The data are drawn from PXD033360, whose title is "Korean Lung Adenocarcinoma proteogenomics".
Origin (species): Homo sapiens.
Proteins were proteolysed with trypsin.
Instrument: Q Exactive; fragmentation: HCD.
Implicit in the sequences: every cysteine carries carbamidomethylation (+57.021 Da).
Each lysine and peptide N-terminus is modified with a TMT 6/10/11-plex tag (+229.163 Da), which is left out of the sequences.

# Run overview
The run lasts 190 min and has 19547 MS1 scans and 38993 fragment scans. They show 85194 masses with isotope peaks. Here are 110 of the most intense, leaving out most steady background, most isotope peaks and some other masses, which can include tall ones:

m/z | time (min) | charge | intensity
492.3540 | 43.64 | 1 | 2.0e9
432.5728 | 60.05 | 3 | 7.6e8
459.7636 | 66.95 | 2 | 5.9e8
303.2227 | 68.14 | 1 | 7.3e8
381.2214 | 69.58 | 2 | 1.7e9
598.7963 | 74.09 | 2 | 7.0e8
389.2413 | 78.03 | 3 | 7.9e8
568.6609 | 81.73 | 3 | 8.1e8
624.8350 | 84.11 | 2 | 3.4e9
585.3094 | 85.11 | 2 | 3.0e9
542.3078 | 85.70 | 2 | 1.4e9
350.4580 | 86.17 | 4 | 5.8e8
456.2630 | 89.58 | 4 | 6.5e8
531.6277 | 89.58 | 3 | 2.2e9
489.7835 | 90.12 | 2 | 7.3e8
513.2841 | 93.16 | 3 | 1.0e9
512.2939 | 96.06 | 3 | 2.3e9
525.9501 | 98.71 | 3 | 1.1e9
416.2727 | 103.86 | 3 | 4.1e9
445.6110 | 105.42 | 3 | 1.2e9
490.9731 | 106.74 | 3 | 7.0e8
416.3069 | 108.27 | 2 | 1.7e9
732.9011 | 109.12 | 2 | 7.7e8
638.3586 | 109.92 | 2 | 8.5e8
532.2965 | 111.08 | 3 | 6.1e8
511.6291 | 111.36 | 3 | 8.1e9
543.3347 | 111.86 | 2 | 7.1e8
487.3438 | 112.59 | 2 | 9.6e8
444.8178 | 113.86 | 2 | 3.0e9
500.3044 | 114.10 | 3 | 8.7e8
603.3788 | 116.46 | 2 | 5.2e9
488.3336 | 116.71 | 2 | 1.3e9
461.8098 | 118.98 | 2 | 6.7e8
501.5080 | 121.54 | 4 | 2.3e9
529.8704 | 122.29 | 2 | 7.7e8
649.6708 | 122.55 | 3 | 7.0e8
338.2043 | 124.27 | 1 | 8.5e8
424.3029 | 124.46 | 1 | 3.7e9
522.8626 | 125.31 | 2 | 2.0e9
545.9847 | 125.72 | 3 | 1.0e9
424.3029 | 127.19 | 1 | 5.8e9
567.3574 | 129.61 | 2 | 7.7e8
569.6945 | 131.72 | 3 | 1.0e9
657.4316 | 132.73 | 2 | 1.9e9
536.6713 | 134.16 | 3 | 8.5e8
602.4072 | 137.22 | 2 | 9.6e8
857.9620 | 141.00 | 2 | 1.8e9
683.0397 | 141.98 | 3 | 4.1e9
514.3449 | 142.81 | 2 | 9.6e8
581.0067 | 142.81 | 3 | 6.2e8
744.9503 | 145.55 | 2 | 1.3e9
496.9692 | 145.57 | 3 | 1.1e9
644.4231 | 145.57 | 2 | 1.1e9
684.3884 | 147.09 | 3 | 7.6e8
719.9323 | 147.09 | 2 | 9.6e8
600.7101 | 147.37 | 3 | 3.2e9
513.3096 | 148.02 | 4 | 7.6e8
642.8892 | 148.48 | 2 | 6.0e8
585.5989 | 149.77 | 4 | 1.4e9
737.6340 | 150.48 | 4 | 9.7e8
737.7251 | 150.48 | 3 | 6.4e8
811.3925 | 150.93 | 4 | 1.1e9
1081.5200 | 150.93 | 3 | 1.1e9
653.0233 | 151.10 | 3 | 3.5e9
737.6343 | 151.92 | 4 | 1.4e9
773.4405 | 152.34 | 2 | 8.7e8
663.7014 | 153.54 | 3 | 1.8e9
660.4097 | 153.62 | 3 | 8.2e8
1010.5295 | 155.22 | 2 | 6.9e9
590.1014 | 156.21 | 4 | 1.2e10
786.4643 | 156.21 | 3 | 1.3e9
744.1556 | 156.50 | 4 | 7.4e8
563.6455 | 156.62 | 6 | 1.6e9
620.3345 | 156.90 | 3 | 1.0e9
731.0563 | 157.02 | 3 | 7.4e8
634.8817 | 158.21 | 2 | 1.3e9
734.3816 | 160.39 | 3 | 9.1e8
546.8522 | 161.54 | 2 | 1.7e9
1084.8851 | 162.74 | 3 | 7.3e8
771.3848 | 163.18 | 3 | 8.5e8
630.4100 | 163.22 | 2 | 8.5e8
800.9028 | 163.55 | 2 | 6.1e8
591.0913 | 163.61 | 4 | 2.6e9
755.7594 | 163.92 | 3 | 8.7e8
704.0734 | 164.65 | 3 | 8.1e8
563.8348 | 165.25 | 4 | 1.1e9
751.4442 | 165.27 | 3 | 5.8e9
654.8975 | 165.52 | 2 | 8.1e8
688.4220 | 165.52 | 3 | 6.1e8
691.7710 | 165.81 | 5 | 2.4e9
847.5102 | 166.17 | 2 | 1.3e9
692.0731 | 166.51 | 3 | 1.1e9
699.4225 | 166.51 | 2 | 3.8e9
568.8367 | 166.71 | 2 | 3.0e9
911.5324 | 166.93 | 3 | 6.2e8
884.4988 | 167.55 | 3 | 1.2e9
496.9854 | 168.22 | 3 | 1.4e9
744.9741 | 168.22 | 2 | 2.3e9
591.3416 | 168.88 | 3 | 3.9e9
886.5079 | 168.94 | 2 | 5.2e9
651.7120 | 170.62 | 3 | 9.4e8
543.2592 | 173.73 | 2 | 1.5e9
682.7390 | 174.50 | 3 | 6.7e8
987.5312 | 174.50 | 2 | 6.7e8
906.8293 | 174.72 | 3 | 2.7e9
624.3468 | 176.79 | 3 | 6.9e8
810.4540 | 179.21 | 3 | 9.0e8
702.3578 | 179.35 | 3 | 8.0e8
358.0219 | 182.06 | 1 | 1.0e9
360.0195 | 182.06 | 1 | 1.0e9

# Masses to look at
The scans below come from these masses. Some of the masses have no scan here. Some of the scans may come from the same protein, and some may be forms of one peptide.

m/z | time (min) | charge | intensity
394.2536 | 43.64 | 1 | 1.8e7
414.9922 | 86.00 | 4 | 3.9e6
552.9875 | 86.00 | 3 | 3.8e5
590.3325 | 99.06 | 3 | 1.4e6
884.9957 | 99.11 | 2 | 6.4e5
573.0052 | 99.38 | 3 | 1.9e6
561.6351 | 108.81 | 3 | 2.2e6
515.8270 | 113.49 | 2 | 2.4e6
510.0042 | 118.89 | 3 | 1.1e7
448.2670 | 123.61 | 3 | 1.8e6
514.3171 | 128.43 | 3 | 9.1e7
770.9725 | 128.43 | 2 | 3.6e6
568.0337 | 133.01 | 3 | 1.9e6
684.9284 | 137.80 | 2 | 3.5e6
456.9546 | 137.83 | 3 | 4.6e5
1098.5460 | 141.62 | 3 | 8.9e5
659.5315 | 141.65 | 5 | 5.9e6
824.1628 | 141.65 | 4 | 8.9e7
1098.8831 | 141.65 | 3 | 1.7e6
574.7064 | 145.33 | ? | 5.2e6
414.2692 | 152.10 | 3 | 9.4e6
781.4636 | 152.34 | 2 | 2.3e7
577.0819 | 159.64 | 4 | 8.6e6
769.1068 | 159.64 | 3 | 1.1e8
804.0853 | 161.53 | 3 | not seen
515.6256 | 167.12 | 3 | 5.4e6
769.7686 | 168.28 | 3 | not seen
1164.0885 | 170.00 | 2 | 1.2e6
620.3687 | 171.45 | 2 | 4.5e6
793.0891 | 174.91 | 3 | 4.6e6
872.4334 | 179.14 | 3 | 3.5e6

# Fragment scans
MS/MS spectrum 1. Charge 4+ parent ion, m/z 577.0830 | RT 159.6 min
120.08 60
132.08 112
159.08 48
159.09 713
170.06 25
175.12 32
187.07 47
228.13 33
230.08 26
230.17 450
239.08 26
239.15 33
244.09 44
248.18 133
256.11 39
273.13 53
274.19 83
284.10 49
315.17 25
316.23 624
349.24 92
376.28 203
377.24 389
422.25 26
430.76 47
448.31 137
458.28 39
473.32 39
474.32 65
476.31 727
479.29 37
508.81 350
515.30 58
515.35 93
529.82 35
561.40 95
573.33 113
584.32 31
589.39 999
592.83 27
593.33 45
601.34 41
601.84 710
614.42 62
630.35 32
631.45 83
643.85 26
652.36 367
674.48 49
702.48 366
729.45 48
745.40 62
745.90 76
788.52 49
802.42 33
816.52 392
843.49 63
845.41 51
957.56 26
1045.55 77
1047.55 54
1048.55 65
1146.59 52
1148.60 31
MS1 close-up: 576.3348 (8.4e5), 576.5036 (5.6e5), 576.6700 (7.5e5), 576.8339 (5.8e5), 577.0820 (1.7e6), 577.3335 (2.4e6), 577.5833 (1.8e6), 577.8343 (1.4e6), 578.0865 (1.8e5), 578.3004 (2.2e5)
Candidates:
* FVLINWTGEGVNDVRK (0.99)
Identified fragments: b3 = 589.39 | b2 = 476.31 | immonium W = 159.09 | y9²⁺ = 601.84 | y3²⁺ = 316.23 | cleaved tag = 230.17 | b5 = 816.52 | b1 = 377.24 | y10²⁺ = 652.36 | b4 = 702.48 | y7²⁺ = 508.81 | y1 = 376.28 | a2 = 448.31 | y8²⁺ = 573.33 | a3 = 561.40 | y2-NH3 = 515.35 | a1 = 349.24 | y3 = 631.45 | y11²⁺ 13C = 745.90 | y5-NH3 = 843.49 | y11²⁺ = 745.40 | y3-NH3 = 614.42 | immonium F = 120.08 | a5 = 788.52 | a4 = 674.48 | y4-NH3 = 729.45 | internal TG = 159.08 | internal GE = 187.07 | y5²⁺ = 430.76 | y9-NH3²⁺ = 593.33 | internal GEG = 244.09 | internal IN = 228.13 | y12²⁺ = 802.42 | y9-H2O²⁺ = 592.83 | y10-NH3²⁺ = 643.85 | internal ND = 230.08 | y5-NH3²⁺ = 422.25

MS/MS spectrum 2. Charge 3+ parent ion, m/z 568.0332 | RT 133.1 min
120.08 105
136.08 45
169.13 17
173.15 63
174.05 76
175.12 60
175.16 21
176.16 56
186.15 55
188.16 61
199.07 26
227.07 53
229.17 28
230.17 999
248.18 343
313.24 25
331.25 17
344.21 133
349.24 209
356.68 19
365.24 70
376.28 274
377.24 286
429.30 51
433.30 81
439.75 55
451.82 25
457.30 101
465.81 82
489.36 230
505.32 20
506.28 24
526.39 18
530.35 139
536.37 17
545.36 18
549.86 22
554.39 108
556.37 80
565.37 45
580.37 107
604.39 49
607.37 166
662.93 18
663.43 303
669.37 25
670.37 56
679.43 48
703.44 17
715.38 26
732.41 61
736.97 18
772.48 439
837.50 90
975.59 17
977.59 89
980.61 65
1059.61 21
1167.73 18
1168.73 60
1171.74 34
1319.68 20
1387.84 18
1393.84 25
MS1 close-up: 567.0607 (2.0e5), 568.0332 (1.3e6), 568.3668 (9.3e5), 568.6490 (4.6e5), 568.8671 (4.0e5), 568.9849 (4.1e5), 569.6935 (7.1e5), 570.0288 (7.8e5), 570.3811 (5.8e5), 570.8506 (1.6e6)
Candidates:
* FPVKPADLK (0.99)
Identified fragments: cleaved tag = 230.17 | y5 = 772.48 | y8²⁺ = 663.43 | b1 = 377.24 | y1 = 376.28 | y2 = 489.36 | a1 = 349.24 | b7²⁺ = 607.37 | internal PVK = 554.39 | immonium F = 120.08 | b4-NH3²⁺ = 457.30 | internal PVKPAD = 837.50 | b4²⁺ = 465.81 | y6-H2O²⁺ = 556.37 | y3 = 604.39 | y6²⁺ = 565.37 | b6²⁺ = 549.86 | a3 = 545.36

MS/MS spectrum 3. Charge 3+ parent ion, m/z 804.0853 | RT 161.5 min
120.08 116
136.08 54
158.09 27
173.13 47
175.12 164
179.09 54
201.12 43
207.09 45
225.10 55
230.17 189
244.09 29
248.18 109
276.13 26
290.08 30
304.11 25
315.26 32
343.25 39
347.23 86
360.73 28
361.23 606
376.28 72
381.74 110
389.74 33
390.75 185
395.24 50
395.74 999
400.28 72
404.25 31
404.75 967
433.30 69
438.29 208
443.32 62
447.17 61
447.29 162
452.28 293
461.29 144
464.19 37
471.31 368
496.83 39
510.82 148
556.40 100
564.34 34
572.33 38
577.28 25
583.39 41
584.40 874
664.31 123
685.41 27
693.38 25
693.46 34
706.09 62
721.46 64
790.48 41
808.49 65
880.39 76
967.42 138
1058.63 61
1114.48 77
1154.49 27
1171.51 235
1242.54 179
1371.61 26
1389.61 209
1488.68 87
Candidates:
* IGALHSIVFAGFSSESLCER at M+1 (0.99)
Identified fragments: b6-H2O²⁺ = 395.74 | b6²⁺ = 404.75 | b4 = 584.40 | b5²⁺ = 361.23 | b3 = 471.31 | b7-H2O²⁺ = 452.28 | y10 = 1171.51 | y12 = 1389.61 | cleaved tag = 230.17 | y11 = 1242.54 | y1 = 175.12 | b8²⁺ = 510.82 | b7²⁺ = 461.29 | y8 = 967.42 | y5 = 664.31 | immonium F = 120.08 | a4 = 556.40 | y13 = 1488.68 | y9 = 1114.48 | y7 = 880.39 | b2 = 400.28 | b6 = 808.49 | b5 = 721.46 | a3 = 443.32 | y3-NH3 = 447.17 | internal HS = 225.10 | internal SI-CO = 173.13 | internal HS-H2O = 207.09 | internal SI = 201.12 | b6-H2O = 790.48 | b1 = 343.25 | y3 = 464.19 | a5 = 693.46 | a1 = 315.26 | internal CE = 290.08 | y1-NH3 = 158.09 | y10-NH3 = 1154.49 | internal FAG = 276.13 | y12-H2O = 1371.61 | y4 = 577.28 | internal SSE = 304.11

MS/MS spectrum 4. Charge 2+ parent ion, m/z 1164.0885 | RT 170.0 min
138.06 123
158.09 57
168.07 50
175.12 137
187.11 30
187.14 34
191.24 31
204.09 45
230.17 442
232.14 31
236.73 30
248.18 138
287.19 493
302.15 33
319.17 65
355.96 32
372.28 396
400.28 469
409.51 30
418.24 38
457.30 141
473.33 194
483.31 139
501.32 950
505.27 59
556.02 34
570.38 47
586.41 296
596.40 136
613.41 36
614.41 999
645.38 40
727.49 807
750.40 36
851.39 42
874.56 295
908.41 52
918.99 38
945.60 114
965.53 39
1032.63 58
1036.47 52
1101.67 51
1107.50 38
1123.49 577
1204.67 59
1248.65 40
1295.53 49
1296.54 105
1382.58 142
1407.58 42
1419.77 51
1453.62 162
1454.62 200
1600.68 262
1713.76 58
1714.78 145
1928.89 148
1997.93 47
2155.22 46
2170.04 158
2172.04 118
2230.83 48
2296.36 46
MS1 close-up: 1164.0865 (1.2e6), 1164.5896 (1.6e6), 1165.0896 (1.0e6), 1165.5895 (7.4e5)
Candidates:
* GLTLLFASGDSGAGCWSVSGR (0.99)
Identified fragments: b4 = 614.41 | b3 = 501.32 | b5 = 727.49 | y11 = 1123.49 | b1 = 287.19 | b2 = 400.28 | cleaved tag = 230.17 | a2 = 372.28 | a4 = 586.41 | b6 = 874.56 | y16 = 1600.68 | y15 13C = 1454.62 | a3 = 473.33 | y15 = 1453.62 | y14 = 1382.58 | b3-H2O = 483.31 | y1 = 175.12 | b4-H2O = 596.40 | b7 = 945.60 | y3 = 319.17 | b10 = 1204.67 | y5 = 505.27 | b8 = 1032.63 | y17 = 1713.76 | y1-NH3 = 158.09 | y10 = 1036.47 | y8 = 908.41 | b13 = 1419.77 | y13 = 1295.53 | y7 = 851.39 | y4 = 418.24 | y3-NH3 = 302.15 | y2 = 232.14 | internal SV = 187.11

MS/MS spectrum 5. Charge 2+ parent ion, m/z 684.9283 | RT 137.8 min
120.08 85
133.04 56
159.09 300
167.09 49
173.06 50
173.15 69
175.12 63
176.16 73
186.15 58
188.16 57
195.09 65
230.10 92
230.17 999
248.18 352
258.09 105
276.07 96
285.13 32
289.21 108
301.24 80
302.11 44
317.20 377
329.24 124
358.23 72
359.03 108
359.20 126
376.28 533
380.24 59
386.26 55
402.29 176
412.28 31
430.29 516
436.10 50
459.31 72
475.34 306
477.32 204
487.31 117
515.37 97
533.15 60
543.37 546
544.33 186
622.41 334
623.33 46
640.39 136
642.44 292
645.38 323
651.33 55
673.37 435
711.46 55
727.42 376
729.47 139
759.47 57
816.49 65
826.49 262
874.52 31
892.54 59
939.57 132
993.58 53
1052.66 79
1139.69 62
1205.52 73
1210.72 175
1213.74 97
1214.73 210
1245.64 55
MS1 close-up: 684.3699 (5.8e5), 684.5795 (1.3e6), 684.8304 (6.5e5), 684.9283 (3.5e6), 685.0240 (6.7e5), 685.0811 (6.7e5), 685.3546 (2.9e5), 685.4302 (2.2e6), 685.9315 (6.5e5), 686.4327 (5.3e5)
Candidates:
* SLLVSYTK (0.99)
Identified fragments: cleaved tag = 230.17 | b3 = 543.37 | y1 = 376.28 | b2 = 430.29 | b1 = 317.20 | y4 = 727.42 | b4 = 642.44 | y5 = 826.49 | y2 = 477.32 | a2 = 402.29 | b5 = 729.47 | y3 = 640.39 | y6 = 939.57 | a1 = 289.21 | a3 = 515.37 | y7 = 1052.66 | y2-H2O = 459.31 | b6 = 892.54 | b5-H2O = 711.46 | b7 = 993.58 | b2-H2O = 412.28 | b6-H2O = 874.52

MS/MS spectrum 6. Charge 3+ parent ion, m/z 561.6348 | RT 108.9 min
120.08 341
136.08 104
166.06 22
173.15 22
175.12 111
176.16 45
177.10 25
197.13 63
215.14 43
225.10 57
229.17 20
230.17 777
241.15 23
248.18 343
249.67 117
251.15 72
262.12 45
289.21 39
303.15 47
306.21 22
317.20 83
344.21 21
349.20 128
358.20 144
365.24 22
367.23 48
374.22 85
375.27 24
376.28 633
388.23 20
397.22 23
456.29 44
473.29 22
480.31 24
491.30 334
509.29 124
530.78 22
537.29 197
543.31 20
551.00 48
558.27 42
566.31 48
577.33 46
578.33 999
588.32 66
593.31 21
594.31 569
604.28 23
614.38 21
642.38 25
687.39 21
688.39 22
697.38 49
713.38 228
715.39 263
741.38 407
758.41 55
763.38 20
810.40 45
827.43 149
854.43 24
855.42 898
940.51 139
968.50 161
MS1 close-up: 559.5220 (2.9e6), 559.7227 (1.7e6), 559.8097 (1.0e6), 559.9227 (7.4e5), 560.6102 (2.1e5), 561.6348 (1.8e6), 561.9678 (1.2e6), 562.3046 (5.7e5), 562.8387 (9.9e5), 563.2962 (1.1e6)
Candidates:
* SGYGFNLHSDK (0.99)
Identified fragments: y3 = 578.33 | b6 = 855.42 | cleaved tag = 230.17 | y1 = 376.28 | b4 = 594.31 | b5 = 741.38 | immonium F = 120.08 | y2 = 491.30 | y4 = 715.39 | a5 = 713.38 | b3 = 537.29 | b7 = 968.50 | a6 = 827.43 | y4²⁺ = 358.20 | a7 = 940.51 | y4-H2O²⁺ = 349.20 | a3 = 509.29 | immonium Y = 136.08 | b2 = 374.22 | b1 = 317.20 | internal LH = 251.15 | internal HS = 225.10 | y4-H2O = 697.38 | a4 = 566.31 | internal FN = 262.12 | a1 = 289.21 | y2-H2O = 473.29

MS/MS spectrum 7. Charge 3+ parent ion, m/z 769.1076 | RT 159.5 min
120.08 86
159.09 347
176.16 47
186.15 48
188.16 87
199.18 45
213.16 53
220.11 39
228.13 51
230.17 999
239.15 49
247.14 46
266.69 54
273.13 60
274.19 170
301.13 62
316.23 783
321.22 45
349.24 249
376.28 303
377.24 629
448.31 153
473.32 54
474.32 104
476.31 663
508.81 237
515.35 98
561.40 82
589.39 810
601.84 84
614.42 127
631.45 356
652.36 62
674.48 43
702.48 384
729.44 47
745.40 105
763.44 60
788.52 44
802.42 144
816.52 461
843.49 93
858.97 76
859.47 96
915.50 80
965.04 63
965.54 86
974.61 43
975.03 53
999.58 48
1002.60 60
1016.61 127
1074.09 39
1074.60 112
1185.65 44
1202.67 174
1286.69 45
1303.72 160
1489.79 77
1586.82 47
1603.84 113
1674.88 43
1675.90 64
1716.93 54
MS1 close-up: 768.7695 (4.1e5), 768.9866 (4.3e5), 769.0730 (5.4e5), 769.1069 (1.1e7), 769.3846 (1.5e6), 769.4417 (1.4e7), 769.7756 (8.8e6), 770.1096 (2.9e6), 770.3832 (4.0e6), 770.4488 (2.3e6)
Same neutral mass as scan 1, at another charge and at about the same time. Recurring here: scan 1's y1, y3, y3²⁺, y7²⁺, y9²⁺, y10²⁺, y11²⁺ and y12²⁺.
Candidates:
* FVLINWTGEGVNDVRK (0.99)
Identified fragments: cleaved tag = 230.17 | b3 = 589.39 | y3²⁺ = 316.23 | b2 = 476.31 | b1 = 377.24 | b5 = 816.52 | b4 = 702.48 | y3 = 631.45 | immonium W = 159.09 | y1 = 376.28 | a1 = 349.24 | y7²⁺ = 508.81 | y9 = 1202.67 | y10 = 1303.72 | a2 = 448.31 | y12²⁺ = 802.42 | y3-NH3 = 614.42 | y7 = 1016.61 | y12 = 1603.84 | y11²⁺ = 745.40 | y2-NH3 = 515.35 | y13²⁺ 13C = 859.47 | y5-NH3 = 843.49 | immonium F = 120.08 | y15²⁺ 13C = 965.54 | y9²⁺ = 601.84 | a3 = 561.40 | y14²⁺ = 915.50 | y11 = 1489.79 | y13²⁺ = 858.97 | y15²⁺ = 965.04 | internal NW = 301.13 | y10²⁺ = 652.36 | internal NW-CO = 273.13 | b6 = 1002.60 | p-NH3³⁺ = 763.44 | y13 = 1716.93 | y2²⁺ = 266.69 | internal VL = 213.16 | internal IN = 228.13 | y7-NH3 = 999.58 | y4-NH3 = 729.44 | y12-NH3 = 1586.82 | y10-NH3 = 1286.69 | y9-NH3 = 1185.65 | a5 = 788.52 | b13 = 1674.88 | a4 = 674.48

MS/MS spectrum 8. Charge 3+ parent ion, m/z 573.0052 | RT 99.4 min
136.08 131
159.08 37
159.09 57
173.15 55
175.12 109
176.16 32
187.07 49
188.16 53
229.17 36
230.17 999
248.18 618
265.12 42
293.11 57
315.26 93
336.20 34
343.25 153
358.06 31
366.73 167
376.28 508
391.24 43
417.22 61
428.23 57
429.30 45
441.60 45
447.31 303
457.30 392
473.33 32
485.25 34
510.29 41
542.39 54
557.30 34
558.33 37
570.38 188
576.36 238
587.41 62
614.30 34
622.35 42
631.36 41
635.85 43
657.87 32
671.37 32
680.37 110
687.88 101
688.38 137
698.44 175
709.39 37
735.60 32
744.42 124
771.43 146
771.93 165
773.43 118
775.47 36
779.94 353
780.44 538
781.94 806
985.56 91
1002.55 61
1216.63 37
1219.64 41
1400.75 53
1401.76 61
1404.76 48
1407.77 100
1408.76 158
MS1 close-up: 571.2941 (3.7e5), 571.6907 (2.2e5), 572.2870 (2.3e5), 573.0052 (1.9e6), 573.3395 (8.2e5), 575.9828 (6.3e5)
Candidates:
* LNLQTGEREAK (0.99)
Identified fragments: cleaved tag = 230.17 | y1 = 376.28 | b2 = 457.30 | y2 = 447.31 | y3 = 576.36 | b3 = 570.38 | b4 = 698.44 | y4²⁺ = 366.73 | b1 = 343.25 | y10²⁺ 13C = 688.38 | y10²⁺ = 687.88 | a1 = 315.26 | b7 = 985.56 | y7-NH3 = 1002.55 | a3 = 542.39 | a2 = 429.30 | b9²⁺ = 635.85 | y9-NH3²⁺ = 622.35 | y7²⁺ = 510.29 | b10²⁺ = 671.37

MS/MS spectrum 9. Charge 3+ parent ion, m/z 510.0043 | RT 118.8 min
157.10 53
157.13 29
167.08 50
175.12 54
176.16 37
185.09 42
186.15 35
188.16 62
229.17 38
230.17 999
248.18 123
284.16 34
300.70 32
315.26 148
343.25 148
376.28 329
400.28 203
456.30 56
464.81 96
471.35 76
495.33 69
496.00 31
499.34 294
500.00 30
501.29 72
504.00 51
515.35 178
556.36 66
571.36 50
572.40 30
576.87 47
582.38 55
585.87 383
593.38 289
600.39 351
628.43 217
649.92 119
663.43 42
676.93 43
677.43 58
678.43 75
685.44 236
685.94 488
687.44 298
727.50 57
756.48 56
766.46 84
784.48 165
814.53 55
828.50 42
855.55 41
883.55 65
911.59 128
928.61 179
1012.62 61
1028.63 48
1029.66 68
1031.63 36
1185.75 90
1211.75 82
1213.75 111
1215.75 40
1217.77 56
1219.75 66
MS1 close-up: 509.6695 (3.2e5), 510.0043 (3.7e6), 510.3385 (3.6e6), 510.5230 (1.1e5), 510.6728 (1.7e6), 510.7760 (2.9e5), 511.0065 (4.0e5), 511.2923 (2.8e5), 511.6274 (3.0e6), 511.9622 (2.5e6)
Candidates:
* LGVTPSVIRK (0.99)
Identified fragments: cleaved tag = 230.17 | b4 = 600.39 | y1 = 376.28 | b3 = 499.34 | y9²⁺ = 593.38 | y3-NH3 = 628.43 | b2 = 400.28 | y6 = 928.61 | y2-NH3 = 515.35 | b6 = 784.48 | b1 = 343.25 | a1 = 315.26 | y6-NH3 = 911.59 | y6²⁺ = 464.81 | y9 = 1185.75 | b6-H2O = 766.46 | a3 = 471.35 | y7 = 1029.66 | b7 = 883.55 | y4-NH3 = 727.50 | a6 = 756.48 | y6-NH3²⁺ = 456.30 | b4-H2O = 582.38 | y5-NH3 = 814.53 | internal GV = 157.10 | p-H2O³⁺ = 504.00 | internal PS-H2O = 167.08 | b9²⁺ = 576.87 | internal PS = 185.09 | a7 = 855.55 | internal PSV = 284.16 | a4 = 572.40

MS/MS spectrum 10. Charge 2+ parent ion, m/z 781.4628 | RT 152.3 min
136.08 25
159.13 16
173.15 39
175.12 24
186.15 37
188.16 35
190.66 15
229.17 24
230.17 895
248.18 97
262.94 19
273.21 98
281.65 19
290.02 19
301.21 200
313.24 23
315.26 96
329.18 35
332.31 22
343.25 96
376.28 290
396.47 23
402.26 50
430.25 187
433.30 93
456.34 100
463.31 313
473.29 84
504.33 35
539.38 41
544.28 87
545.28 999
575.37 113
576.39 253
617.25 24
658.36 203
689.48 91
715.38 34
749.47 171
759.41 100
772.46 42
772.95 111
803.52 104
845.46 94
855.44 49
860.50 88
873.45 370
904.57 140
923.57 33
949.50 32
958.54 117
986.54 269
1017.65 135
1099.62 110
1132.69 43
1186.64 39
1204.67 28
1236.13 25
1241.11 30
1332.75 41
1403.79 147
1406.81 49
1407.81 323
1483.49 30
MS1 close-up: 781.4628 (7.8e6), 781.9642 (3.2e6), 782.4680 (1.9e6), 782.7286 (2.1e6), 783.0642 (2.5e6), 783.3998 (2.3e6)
Candidates:
* AEDITNILSK (0.99)
Identified fragments: b3 = 545.28 | cleaved tag = 230.17 | b6 = 873.45 | y2 = 463.31 | y1 = 376.28 | b7 = 986.54 | y3 = 576.39 | b4 = 658.36 | b1 = 301.21 | b2 = 430.25 | y6 = 904.57 | y7 = 1017.65 | a7 = 958.54 | p-NH3²⁺ = 772.95 | b8 = 1099.62 | y5 = 803.52 | b5 = 759.41 | a1 = 273.21 | a6 = 845.46 | y4 = 689.48 | b6-H2O = 855.44 | p-H2O²⁺ = 772.46 | b9 = 1186.64 | internal ITN = 329.18

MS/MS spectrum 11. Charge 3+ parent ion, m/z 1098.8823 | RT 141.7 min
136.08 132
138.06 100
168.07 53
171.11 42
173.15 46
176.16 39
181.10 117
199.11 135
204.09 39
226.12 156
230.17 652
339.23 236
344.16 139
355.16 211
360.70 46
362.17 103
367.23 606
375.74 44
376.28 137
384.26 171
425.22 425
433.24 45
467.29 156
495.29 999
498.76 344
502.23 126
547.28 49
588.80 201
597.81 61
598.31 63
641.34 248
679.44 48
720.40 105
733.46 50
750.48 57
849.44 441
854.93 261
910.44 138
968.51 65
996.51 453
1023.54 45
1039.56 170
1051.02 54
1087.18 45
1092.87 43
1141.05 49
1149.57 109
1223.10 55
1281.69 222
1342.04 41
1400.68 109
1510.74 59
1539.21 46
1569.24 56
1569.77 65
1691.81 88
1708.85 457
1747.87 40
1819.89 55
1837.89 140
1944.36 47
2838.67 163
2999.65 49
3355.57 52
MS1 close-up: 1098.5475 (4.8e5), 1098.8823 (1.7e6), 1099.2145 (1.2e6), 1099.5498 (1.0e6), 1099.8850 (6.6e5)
Candidates:
* HQPQEFPTYVEPTNDEICEAFRK at M+1 (0.99)
Identified fragments: b2 = 495.29 | cleaved tag = 230.17 | b1 = 367.23 | y12 = 1708.85 | b6 = 996.51 | b5 = 849.44 | b5²⁺ = 425.22 | b6²⁺ = 498.76 | y12²⁺ = 854.93 | y8²⁺ = 641.34 | a1 = 339.23 | y8 = 1281.69 | internal PQE = 355.16 | b8-H2O²⁺ = 588.80 | y6 = 1039.56 | internal QP = 226.12 | a2 = 467.29 | y13 = 1837.89 | internal PTY-H2O = 344.16 | y13-H2O²⁺ = 910.44 | y1 = 376.28 | internal PT = 199.11 | immonium Y = 136.08 | internal PQEF = 502.23 | internal PT-H2O = 181.10 | y17²⁺ = 1149.57 | b4 = 720.40 | internal PTY = 362.17 | a6 = 968.51 | b8²⁺ 13C = 598.31 | b8²⁺ = 597.81 | y10 = 1510.74 | y4 = 750.48 | y13-H2O = 1819.89 | y18²⁺ = 1223.10 | y4-NH3 = 733.46 | y17-NH3²⁺ = 1141.05 | b7²⁺ = 547.28 | y3 = 679.44 | b4²⁺ = 360.70 | y4²⁺ = 375.74 | p-NH3³⁺ = 1092.87 | internal PT-CO = 171.11

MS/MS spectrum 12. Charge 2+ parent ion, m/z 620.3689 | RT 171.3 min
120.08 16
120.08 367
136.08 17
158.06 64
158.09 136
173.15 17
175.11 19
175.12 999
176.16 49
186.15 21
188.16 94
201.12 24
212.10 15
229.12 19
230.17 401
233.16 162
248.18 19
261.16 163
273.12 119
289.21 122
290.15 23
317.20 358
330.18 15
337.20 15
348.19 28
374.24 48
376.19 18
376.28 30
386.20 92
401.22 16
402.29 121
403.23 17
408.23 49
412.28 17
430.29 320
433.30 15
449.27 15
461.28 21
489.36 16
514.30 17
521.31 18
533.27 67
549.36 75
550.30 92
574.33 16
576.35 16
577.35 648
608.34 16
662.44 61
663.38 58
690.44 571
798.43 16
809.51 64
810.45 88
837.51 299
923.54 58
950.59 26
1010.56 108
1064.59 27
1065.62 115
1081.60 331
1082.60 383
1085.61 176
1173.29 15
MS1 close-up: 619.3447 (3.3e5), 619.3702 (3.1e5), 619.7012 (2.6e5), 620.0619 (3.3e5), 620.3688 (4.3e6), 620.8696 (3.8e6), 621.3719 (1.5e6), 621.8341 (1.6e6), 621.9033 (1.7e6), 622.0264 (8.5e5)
Candidates:
* SIFLFLDR (0.99)
Identified fragments: y1 = 175.12 | b3 = 577.35 | b4 = 690.44 | cleaved tag = 230.17 | immonium F = 120.08 | b1 = 317.20 | b2 = 430.29 | b5 = 837.51 | internal IF = 261.16 | internal IF-CO = 233.16 | y1-NH3 = 158.09 | a1 = 289.21 | a2 = 402.29 | y2-NH3 = 273.12 | b7 = 1065.62 | y4 = 550.30 | y3-NH3 = 386.20 | y6 = 810.45 | a3 = 549.36 | y4-NH3 = 533.27 | a5 = 809.51 | a4 = 662.44 | y7 = 923.54 | y5 = 663.38 | internal FLF = 408.23 | internal IFL = 374.24 | b6 = 950.59 | internal LD-CO = 201.12 | y2 = 290.15 | internal LD = 229.12 | internal FLD = 376.19 | internal IFLF = 521.31 | y3 = 403.23 | b2-H2O = 412.28

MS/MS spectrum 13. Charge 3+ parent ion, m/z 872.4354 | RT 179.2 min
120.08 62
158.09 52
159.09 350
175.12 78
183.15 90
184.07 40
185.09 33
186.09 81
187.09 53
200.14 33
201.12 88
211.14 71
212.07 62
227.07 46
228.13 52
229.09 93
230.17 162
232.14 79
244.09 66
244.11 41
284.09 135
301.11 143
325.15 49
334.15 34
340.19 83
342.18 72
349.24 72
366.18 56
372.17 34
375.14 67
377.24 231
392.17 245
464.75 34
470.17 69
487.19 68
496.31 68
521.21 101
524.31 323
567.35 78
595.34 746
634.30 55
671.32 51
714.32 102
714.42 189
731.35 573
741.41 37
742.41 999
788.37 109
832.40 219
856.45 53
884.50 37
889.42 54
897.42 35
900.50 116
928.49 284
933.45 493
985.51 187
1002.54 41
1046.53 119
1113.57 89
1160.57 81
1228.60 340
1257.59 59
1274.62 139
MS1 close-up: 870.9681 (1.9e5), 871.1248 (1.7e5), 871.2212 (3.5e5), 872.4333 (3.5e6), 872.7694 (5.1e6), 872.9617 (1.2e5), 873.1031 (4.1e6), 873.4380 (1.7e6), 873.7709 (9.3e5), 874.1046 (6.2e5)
Candidates:
* FFAFWGQDINNLTTPLECGR (0.99)
Identified fragments: b4 = 742.41 | b3 = 595.34 | y6 = 731.35 | y8 = 933.45 | immonium W = 159.09 | b8 = 1228.60 | b2 = 524.31 | b5 = 928.49 | y3 = 392.17 | b1 = 377.24 | y7 = 832.40 | a4 = 714.42 | b6 = 985.51 | cleaved tag = 230.17 | internal GQD = 301.11 | y11 = 1274.62 | y9 = 1046.53 | a5 = 900.50 | y6-NH3 = 714.32 | y4 = 521.21 | internal NN = 229.09 | internal PL-CO = 183.15 | b7 = 1113.57 | internal PLE = 340.19 | y10 = 1160.57 | internal GQ = 186.09 | y2 = 232.14 | y1 = 175.12 | a3 = 567.35 | internal INN = 342.18 | a1 = 349.24 | internal PL = 211.14 | internal WGQD = 487.19 | a2 = 496.31 | y3-NH3 = 375.14 | internal QD = 244.09 | immonium F = 120.08 | y11-NH3 = 1257.59 | y6²⁺ = 366.18 | y5 = 634.30 | y1-NH3 = 158.09 | internal IN = 228.13 | internal WG = 244.11 | internal WGQ = 372.17 | internal FW = 334.15 | internal IN-CO = 200.14

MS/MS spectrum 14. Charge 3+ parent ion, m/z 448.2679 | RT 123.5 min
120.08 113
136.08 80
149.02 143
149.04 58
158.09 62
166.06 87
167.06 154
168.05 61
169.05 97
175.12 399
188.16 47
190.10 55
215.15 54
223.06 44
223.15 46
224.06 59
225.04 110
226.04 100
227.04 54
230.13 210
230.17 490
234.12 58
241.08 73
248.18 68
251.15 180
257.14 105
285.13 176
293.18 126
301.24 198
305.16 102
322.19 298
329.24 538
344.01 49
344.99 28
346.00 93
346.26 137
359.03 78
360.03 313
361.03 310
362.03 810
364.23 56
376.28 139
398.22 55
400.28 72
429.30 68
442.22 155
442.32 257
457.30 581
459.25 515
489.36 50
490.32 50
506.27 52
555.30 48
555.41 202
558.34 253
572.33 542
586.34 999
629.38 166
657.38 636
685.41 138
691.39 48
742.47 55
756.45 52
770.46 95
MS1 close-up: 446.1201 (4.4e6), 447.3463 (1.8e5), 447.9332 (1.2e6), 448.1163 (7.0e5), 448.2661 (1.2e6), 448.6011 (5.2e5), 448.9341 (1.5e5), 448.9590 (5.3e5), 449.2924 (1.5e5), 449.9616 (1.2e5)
Candidates: unknown

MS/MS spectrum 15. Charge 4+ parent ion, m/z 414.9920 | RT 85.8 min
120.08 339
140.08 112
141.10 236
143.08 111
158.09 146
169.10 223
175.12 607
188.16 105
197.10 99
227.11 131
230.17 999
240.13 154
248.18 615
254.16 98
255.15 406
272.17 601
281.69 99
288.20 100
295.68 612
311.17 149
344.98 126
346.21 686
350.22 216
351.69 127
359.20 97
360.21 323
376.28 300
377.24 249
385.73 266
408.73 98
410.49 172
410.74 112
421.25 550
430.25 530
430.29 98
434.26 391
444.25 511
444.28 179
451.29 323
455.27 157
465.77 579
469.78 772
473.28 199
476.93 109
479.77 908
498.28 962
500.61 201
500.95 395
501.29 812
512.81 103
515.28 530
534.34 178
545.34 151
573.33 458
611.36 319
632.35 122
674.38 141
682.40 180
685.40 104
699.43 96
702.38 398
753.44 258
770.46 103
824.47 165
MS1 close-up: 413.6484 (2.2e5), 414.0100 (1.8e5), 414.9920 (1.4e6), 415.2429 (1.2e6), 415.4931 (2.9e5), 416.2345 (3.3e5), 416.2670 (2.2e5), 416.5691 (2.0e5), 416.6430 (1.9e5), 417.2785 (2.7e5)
Candidates:
* FGREPAAAISRPR (0.99)
Identified fragments: cleaved tag = 230.17 | y4-NH3 = 498.28 | b7²⁺ = 479.77 | y9²⁺ = 469.78 | b3²⁺ = 295.68 | y1 = 175.12 | y2 = 272.17 | y8²⁺ = 421.25 | b8²⁺ = 515.28 | b6²⁺ = 444.25 | b3-NH3 = 573.33 | y2-NH3 = 255.15 | b4-NH3 = 702.38 | b2 = 434.26 | immonium F = 120.08 | b4²⁺ = 360.21 | y5-NH3 = 611.36 | y7²⁺ = 385.73 | y7-NH3 = 753.44 | b1 = 377.24 | internal PA-CO = 141.10 | internal PA = 169.10 | y6²⁺ = 350.22 | y6-NH3 = 682.40 | p-H2O⁴⁺ = 410.49 | y8-NH3 = 824.47 | internal PAA = 240.13 | internal PAAA = 311.17 | y1-NH3 = 158.09 | b4-NH3²⁺ = 351.69 | y12-NH3²⁺ = 632.35 | p-NH3⁴⁺ = 410.74 | internal AA = 143.08 | y7 = 770.46 | y2-H2O = 254.16 | b5²⁺ = 408.73 | y6 = 699.43

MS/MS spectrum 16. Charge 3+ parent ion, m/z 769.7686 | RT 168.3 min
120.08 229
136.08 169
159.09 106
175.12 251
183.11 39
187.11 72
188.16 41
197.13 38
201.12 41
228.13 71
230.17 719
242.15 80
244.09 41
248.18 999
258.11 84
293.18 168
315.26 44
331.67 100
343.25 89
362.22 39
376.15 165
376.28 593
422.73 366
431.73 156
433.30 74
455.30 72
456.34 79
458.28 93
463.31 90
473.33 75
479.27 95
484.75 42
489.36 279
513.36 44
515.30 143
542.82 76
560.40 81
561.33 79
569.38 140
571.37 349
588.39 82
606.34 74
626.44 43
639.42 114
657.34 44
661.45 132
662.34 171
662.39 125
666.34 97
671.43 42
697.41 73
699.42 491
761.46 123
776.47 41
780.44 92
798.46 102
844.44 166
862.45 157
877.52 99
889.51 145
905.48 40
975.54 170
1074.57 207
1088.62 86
Candidates:
* DLGM(ox)VTILVQDTDTALK (0.99)
Identified fragments: cleaved tag = 230.17 | y1 = 376.28 | y2 = 489.36 | b4 = 662.34 | b7 = 975.54 | b6-H2O = 844.44 | b6 = 862.45 | b3 = 515.30 | y4 = 661.45 | b6-CH4SO = 798.46 | y6 = 877.52 | b2 = 458.28 | b8 = 1088.62 | y3 = 560.40 | b5-CH4SO = 697.41 | y5 = 776.47

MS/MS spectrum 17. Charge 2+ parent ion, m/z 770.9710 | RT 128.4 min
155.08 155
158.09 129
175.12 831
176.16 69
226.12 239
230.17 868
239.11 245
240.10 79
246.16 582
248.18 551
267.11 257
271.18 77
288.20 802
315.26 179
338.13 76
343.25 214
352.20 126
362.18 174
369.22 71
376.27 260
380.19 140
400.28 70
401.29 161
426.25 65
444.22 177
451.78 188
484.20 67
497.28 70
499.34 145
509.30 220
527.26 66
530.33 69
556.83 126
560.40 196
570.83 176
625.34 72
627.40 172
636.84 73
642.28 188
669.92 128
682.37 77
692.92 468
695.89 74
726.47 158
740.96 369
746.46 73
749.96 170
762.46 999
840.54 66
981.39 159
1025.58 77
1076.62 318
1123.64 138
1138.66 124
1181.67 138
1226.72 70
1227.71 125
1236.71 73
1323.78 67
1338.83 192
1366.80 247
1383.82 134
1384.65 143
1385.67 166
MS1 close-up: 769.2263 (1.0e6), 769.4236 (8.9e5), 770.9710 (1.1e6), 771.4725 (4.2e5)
Candidates:
* LGVQVREELLR (0.99)
Identified fragments: p-NH3²⁺ = 762.46 | cleaved tag = 230.17 | y1 = 175.12 | y2 = 288.20 | b1 = 343.25 | a1 = 315.26 | b8²⁺ = 570.83 | b4 = 627.40 | y3 = 401.29 | b5 = 726.47 | b3 = 499.34 | b8-NH3 = 1123.64 | y10-NH3 = 1181.67 | y1-NH3 = 158.09 | y8-NH3 = 1025.58 | y2-NH3 = 271.18 | b9-NH3 = 1236.71 | b2 = 400.28 | y4 = 530.33

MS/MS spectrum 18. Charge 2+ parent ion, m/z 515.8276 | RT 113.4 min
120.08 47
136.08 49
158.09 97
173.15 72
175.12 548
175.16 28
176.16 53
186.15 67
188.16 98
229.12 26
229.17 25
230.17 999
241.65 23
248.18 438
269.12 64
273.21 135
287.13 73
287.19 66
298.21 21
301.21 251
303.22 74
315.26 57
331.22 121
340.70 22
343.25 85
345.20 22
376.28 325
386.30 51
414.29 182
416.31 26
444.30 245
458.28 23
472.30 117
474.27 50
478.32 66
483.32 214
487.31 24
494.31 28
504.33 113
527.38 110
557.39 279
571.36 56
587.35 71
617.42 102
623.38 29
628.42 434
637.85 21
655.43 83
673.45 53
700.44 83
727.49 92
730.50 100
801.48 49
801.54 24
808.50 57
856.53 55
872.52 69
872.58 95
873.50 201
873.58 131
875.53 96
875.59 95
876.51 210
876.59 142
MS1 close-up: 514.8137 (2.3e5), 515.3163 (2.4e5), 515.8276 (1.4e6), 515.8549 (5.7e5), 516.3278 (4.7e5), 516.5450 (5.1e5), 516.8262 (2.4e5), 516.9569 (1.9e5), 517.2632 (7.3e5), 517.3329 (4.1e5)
Candidates:
* TILAVER (0.99)
Identified fragments: cleaved tag = 230.17 | y1 = 175.12 | b4 = 628.42 | b3 = 557.39 | b2 = 444.30 | b1 = 331.22 | y1-NH3 = 158.09 | b5 = 727.49 | y6 = 700.44 | a1 = 303.22 | y2-NH3 = 287.13 | y5 = 587.35 | b6 = 856.53 | y4 = 474.27 | a2 = 416.31 | internal ILA = 298.21

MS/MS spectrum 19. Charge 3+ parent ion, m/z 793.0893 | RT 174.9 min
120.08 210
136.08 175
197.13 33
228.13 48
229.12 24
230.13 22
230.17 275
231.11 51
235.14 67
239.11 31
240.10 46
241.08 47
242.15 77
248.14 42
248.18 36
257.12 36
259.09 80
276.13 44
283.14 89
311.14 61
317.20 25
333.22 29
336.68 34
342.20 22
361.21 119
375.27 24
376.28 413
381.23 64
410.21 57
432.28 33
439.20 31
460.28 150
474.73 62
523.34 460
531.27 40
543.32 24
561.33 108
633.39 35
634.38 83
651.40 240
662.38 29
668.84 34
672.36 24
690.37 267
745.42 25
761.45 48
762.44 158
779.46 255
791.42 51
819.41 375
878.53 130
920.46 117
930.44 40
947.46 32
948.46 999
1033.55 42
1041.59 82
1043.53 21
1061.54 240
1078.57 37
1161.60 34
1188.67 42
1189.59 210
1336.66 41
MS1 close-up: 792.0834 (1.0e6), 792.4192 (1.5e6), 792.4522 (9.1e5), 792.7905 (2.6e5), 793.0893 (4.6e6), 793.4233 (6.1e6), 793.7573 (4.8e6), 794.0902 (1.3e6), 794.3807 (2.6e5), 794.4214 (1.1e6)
Candidates:
* MVTEEEIQFYVQQFK (0.99)
Identified fragments: b6 = 948.46 | y2 = 523.34 | y1 = 376.28 | b5 = 819.41 | cleaved tag = 230.17 | b4 = 690.37 | y4 = 779.46 | y3 = 651.40 | b7 = 1061.54 | b8 = 1189.59 | immonium F = 120.08 | immonium Y = 136.08 | y4-NH3 = 762.44 | b2 = 460.28 | y5 = 878.53 | b1 = 361.21 | a6 = 920.46 | b3 = 561.33 | internal FY-CO = 283.14 | y3-NH3 = 634.38 | y6 = 1041.59 | internal EE = 259.09 | internal IQ = 242.15 | internal FY = 311.14 | internal FYV = 410.21 | a5 = 791.42 | internal VQ = 228.13 | y4-H2O = 761.45 | internal EE-H2O = 241.08 | internal QF = 276.13 | internal QF-CO = 248.14 | y7 = 1188.67 | a7 = 1033.55 | b9 = 1336.66 | b6-H2O = 930.44 | internal QQ = 257.12 | y3-H2O = 633.39 | a8 = 1161.60 | a2 = 432.28 | internal QFY = 439.20 | a4 = 662.38 | a1 = 333.22 | b3-H2O = 543.32 | b4-H2O = 672.36 | b7-H2O = 1043.53

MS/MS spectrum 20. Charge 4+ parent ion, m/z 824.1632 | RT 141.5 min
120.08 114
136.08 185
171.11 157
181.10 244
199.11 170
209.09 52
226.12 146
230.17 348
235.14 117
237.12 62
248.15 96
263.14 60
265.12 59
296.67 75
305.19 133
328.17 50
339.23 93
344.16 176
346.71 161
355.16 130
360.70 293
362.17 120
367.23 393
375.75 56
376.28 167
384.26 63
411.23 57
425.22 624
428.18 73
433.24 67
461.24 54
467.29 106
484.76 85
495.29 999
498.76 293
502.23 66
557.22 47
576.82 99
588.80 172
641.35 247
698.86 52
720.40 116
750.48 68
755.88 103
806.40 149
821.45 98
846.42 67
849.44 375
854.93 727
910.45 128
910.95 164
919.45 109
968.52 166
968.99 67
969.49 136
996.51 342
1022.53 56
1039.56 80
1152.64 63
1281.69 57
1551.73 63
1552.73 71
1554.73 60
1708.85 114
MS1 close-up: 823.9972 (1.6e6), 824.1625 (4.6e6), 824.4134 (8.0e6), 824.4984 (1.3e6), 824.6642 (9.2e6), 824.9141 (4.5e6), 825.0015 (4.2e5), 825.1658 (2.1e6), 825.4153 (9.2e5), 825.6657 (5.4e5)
Candidates:
* HQPQEFPTYVEPTNDEICEAFRK (0.99)
Identified fragments: b2 = 495.29 | y12²⁺ = 854.93 | b5²⁺ = 425.22 | b1 = 367.23 | b5 = 849.44 | cleaved tag = 230.17 | b6 = 996.51 | b6²⁺ = 498.76 | b4²⁺ = 360.70 | y8²⁺ = 641.35 | internal PT-H2O = 181.10 | immonium Y = 136.08 | internal PTY-H2O = 344.16 | b8-H2O²⁺ = 588.80 | internal PT = 199.11 | y1 = 376.28 | a6 = 968.52 | y13-NH3²⁺ = 910.95 | internal PT-CO = 171.11 | y11²⁺ = 806.40 | internal QP = 226.12 | y14²⁺ 13C = 969.49 | internal PQE = 355.16 | y13-H2O²⁺ = 910.45 | internal PTY = 362.17 | internal YV-CO = 235.14 | b4 = 720.40 | y12 = 1708.85 | immonium F = 120.08 | y13²⁺ = 919.45 | a2 = 467.29 | y10²⁺ = 755.88 | y7²⁺ = 576.82 | a5 = 821.45 | b2²⁺ = 248.15 | a1 = 339.23 | y6 = 1039.56 | b3²⁺ = 296.67 | internal PTND = 428.18 | y4 = 750.48 | y12-NH3²⁺ = 846.42 | y14²⁺ = 968.99 | internal PQEF = 502.23 | y7 = 1152.64 | internal TY-CO = 237.12 | internal YV = 263.14 | internal TY = 265.12 | y8 = 1281.69 | y4²⁺ = 375.75 | y6-NH3 = 1022.53 | internal PTYV = 461.24 | y9²⁺ = 698.86 | internal PTNDE = 557.22

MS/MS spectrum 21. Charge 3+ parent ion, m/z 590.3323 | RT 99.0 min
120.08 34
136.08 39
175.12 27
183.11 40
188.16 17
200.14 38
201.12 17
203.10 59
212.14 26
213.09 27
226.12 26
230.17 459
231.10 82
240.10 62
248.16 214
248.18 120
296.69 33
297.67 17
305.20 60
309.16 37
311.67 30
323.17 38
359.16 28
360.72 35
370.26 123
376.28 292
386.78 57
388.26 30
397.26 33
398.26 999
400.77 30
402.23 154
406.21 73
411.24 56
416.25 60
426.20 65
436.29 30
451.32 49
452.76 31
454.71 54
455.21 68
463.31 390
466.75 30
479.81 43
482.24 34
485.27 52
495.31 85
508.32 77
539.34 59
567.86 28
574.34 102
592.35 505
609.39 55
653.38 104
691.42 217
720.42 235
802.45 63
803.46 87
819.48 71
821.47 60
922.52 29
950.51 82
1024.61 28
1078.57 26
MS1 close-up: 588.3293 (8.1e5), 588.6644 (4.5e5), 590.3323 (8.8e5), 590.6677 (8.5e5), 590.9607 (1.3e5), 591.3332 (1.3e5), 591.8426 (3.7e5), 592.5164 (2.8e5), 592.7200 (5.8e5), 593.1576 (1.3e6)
Candidates:
* PAPPQTEQVESK (0.99)
Identified fragments: b2 = 398.26 | y3 = 592.35 | cleaved tag = 230.17 | y2 = 463.31 | y1 = 376.28 | b5 = 720.42 | y4 = 691.42 | a2 = 370.26 | y3-H2O = 574.34 | b6-H2O = 803.46 | b3 = 495.31 | b7 = 950.51 | internal TE = 231.10 | y5 = 819.48 | y5-NH3 = 802.45 | b6 = 821.47 | internal TE-CO = 203.10 | internal PPQ = 323.17 | a7 = 922.52 | internal QTE = 359.16 | internal TE-H2O = 213.09 | b8 = 1078.57 | internal PQ = 226.12

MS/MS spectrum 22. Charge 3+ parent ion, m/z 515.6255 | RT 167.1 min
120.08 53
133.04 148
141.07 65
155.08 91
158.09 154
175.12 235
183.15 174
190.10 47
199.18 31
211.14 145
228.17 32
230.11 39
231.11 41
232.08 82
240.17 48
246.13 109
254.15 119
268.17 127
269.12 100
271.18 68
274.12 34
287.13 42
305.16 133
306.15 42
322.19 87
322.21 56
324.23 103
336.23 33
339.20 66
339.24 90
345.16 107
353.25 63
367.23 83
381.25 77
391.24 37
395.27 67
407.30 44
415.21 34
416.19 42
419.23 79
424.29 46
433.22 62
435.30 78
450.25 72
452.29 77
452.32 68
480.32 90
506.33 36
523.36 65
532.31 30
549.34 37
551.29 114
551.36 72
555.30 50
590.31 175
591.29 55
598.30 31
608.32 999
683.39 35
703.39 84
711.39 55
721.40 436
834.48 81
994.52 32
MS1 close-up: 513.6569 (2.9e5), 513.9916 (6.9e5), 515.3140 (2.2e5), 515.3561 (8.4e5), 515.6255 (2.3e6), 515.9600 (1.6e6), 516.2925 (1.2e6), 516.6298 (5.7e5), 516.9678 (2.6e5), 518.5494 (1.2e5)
Candidates: unknown

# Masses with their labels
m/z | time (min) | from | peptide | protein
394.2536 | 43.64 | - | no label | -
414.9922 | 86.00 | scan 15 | FGREPAAAISRPR | DBNL
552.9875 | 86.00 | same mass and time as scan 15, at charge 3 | FGREPAAAISRPR | DBNL
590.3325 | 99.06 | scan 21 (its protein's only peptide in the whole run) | PAPPQTEQVESK | WDR43 (rests on one peptide)
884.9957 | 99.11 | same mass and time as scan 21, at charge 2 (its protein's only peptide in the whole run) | PAPPQTEQVESK | WDR43 (rests on one peptide)
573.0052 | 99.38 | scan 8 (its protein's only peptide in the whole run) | LNLQTGEREAK | SIL1 (rests on one peptide)
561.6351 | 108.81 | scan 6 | SGYGFNLHSDK | NHERF1
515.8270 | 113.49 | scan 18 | TILAVER | WDFY4
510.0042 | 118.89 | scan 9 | LGVTPSVIRK | TPP1
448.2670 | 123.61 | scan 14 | no label | -
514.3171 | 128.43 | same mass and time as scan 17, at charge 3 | LGVQVREELLR | NHERF1
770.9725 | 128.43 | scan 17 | LGVQVREELLR | NHERF1
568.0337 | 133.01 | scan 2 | FPVKPADLK | CUL4B
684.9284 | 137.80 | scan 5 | SLLVSYTK | GC
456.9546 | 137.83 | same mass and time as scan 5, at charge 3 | SLLVSYTK | GC
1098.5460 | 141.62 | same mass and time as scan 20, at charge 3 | HQPQEFPTYVEPTNDEICEAFRK | GC
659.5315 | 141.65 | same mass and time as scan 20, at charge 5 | HQPQEFPTYVEPTNDEICEAFRK | GC
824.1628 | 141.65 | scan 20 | HQPQEFPTYVEPTNDEICEAFRK | GC
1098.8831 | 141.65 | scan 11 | HQPQEFPTYVEPTNDEICEAFRK at M+1 | GC
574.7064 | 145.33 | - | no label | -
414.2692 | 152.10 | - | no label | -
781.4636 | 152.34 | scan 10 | AEDITNILSK | GC
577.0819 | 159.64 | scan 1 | FVLINWTGEGVNDVRK | DBNL
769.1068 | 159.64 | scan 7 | FVLINWTGEGVNDVRK | DBNL
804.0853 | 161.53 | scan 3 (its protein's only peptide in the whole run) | IGALHSIVFAGFSSESLCER at M+1 | ACSS2 (rests on one peptide)
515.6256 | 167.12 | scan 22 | no label | -
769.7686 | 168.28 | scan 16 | DLGM(ox)VTILVQDTDTALK | EPHX2
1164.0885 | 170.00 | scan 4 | GLTLLFASGDSGAGCWSVSGR | TPP1
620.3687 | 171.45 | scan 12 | SIFLFLDR | CUL4B (or a close relative)
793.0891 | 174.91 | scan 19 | MVTEEEIQFYVQQFK | EPHX2
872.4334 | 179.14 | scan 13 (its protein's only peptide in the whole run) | FFAFWGQDINNLTTPLECGR | PDPR (rests on one peptide)

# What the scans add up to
- Scans 1, 7 and 15: 2 peptides of Drebrin-like protein (DBNL, Q9UJU6). These scans cover residues 79-94 and 297-309 of its 430 residues.
- Scans 2 and 12: 2 peptides of Cullin-4B (CUL4B, Q13620). These scans cover residues 305-312 and 879-887 of its 913 residues. 1 of the peptides could also come from a close relative.
- Scans 4 and 9: 2 peptides of Tripeptidyl-peptidase 1 (TPP1, O14773). These scans cover residues 198-207 and 351-371 of its 563 residues.
- Scans 5, 10, 11 and 20: 3 peptides of Vitamin D-binding protein (GC, P02774). These scans cover residues 128-150, 173-180 and 255-264 of its 474 residues.
- Scans 6 and 17: 2 peptides of Na(+)/H(+) exchange regulatory cofactor NHE-RF1 (NHERF1, O14745). These scans cover residues 102-112 and 162-172 of its 358 residues.
- Scans 16 and 19: 2 peptides of Bifunctional epoxide hydrolase 2 (EPHX2, P34913). These scans cover residues 195-211 and 441-455 of its 555 residues.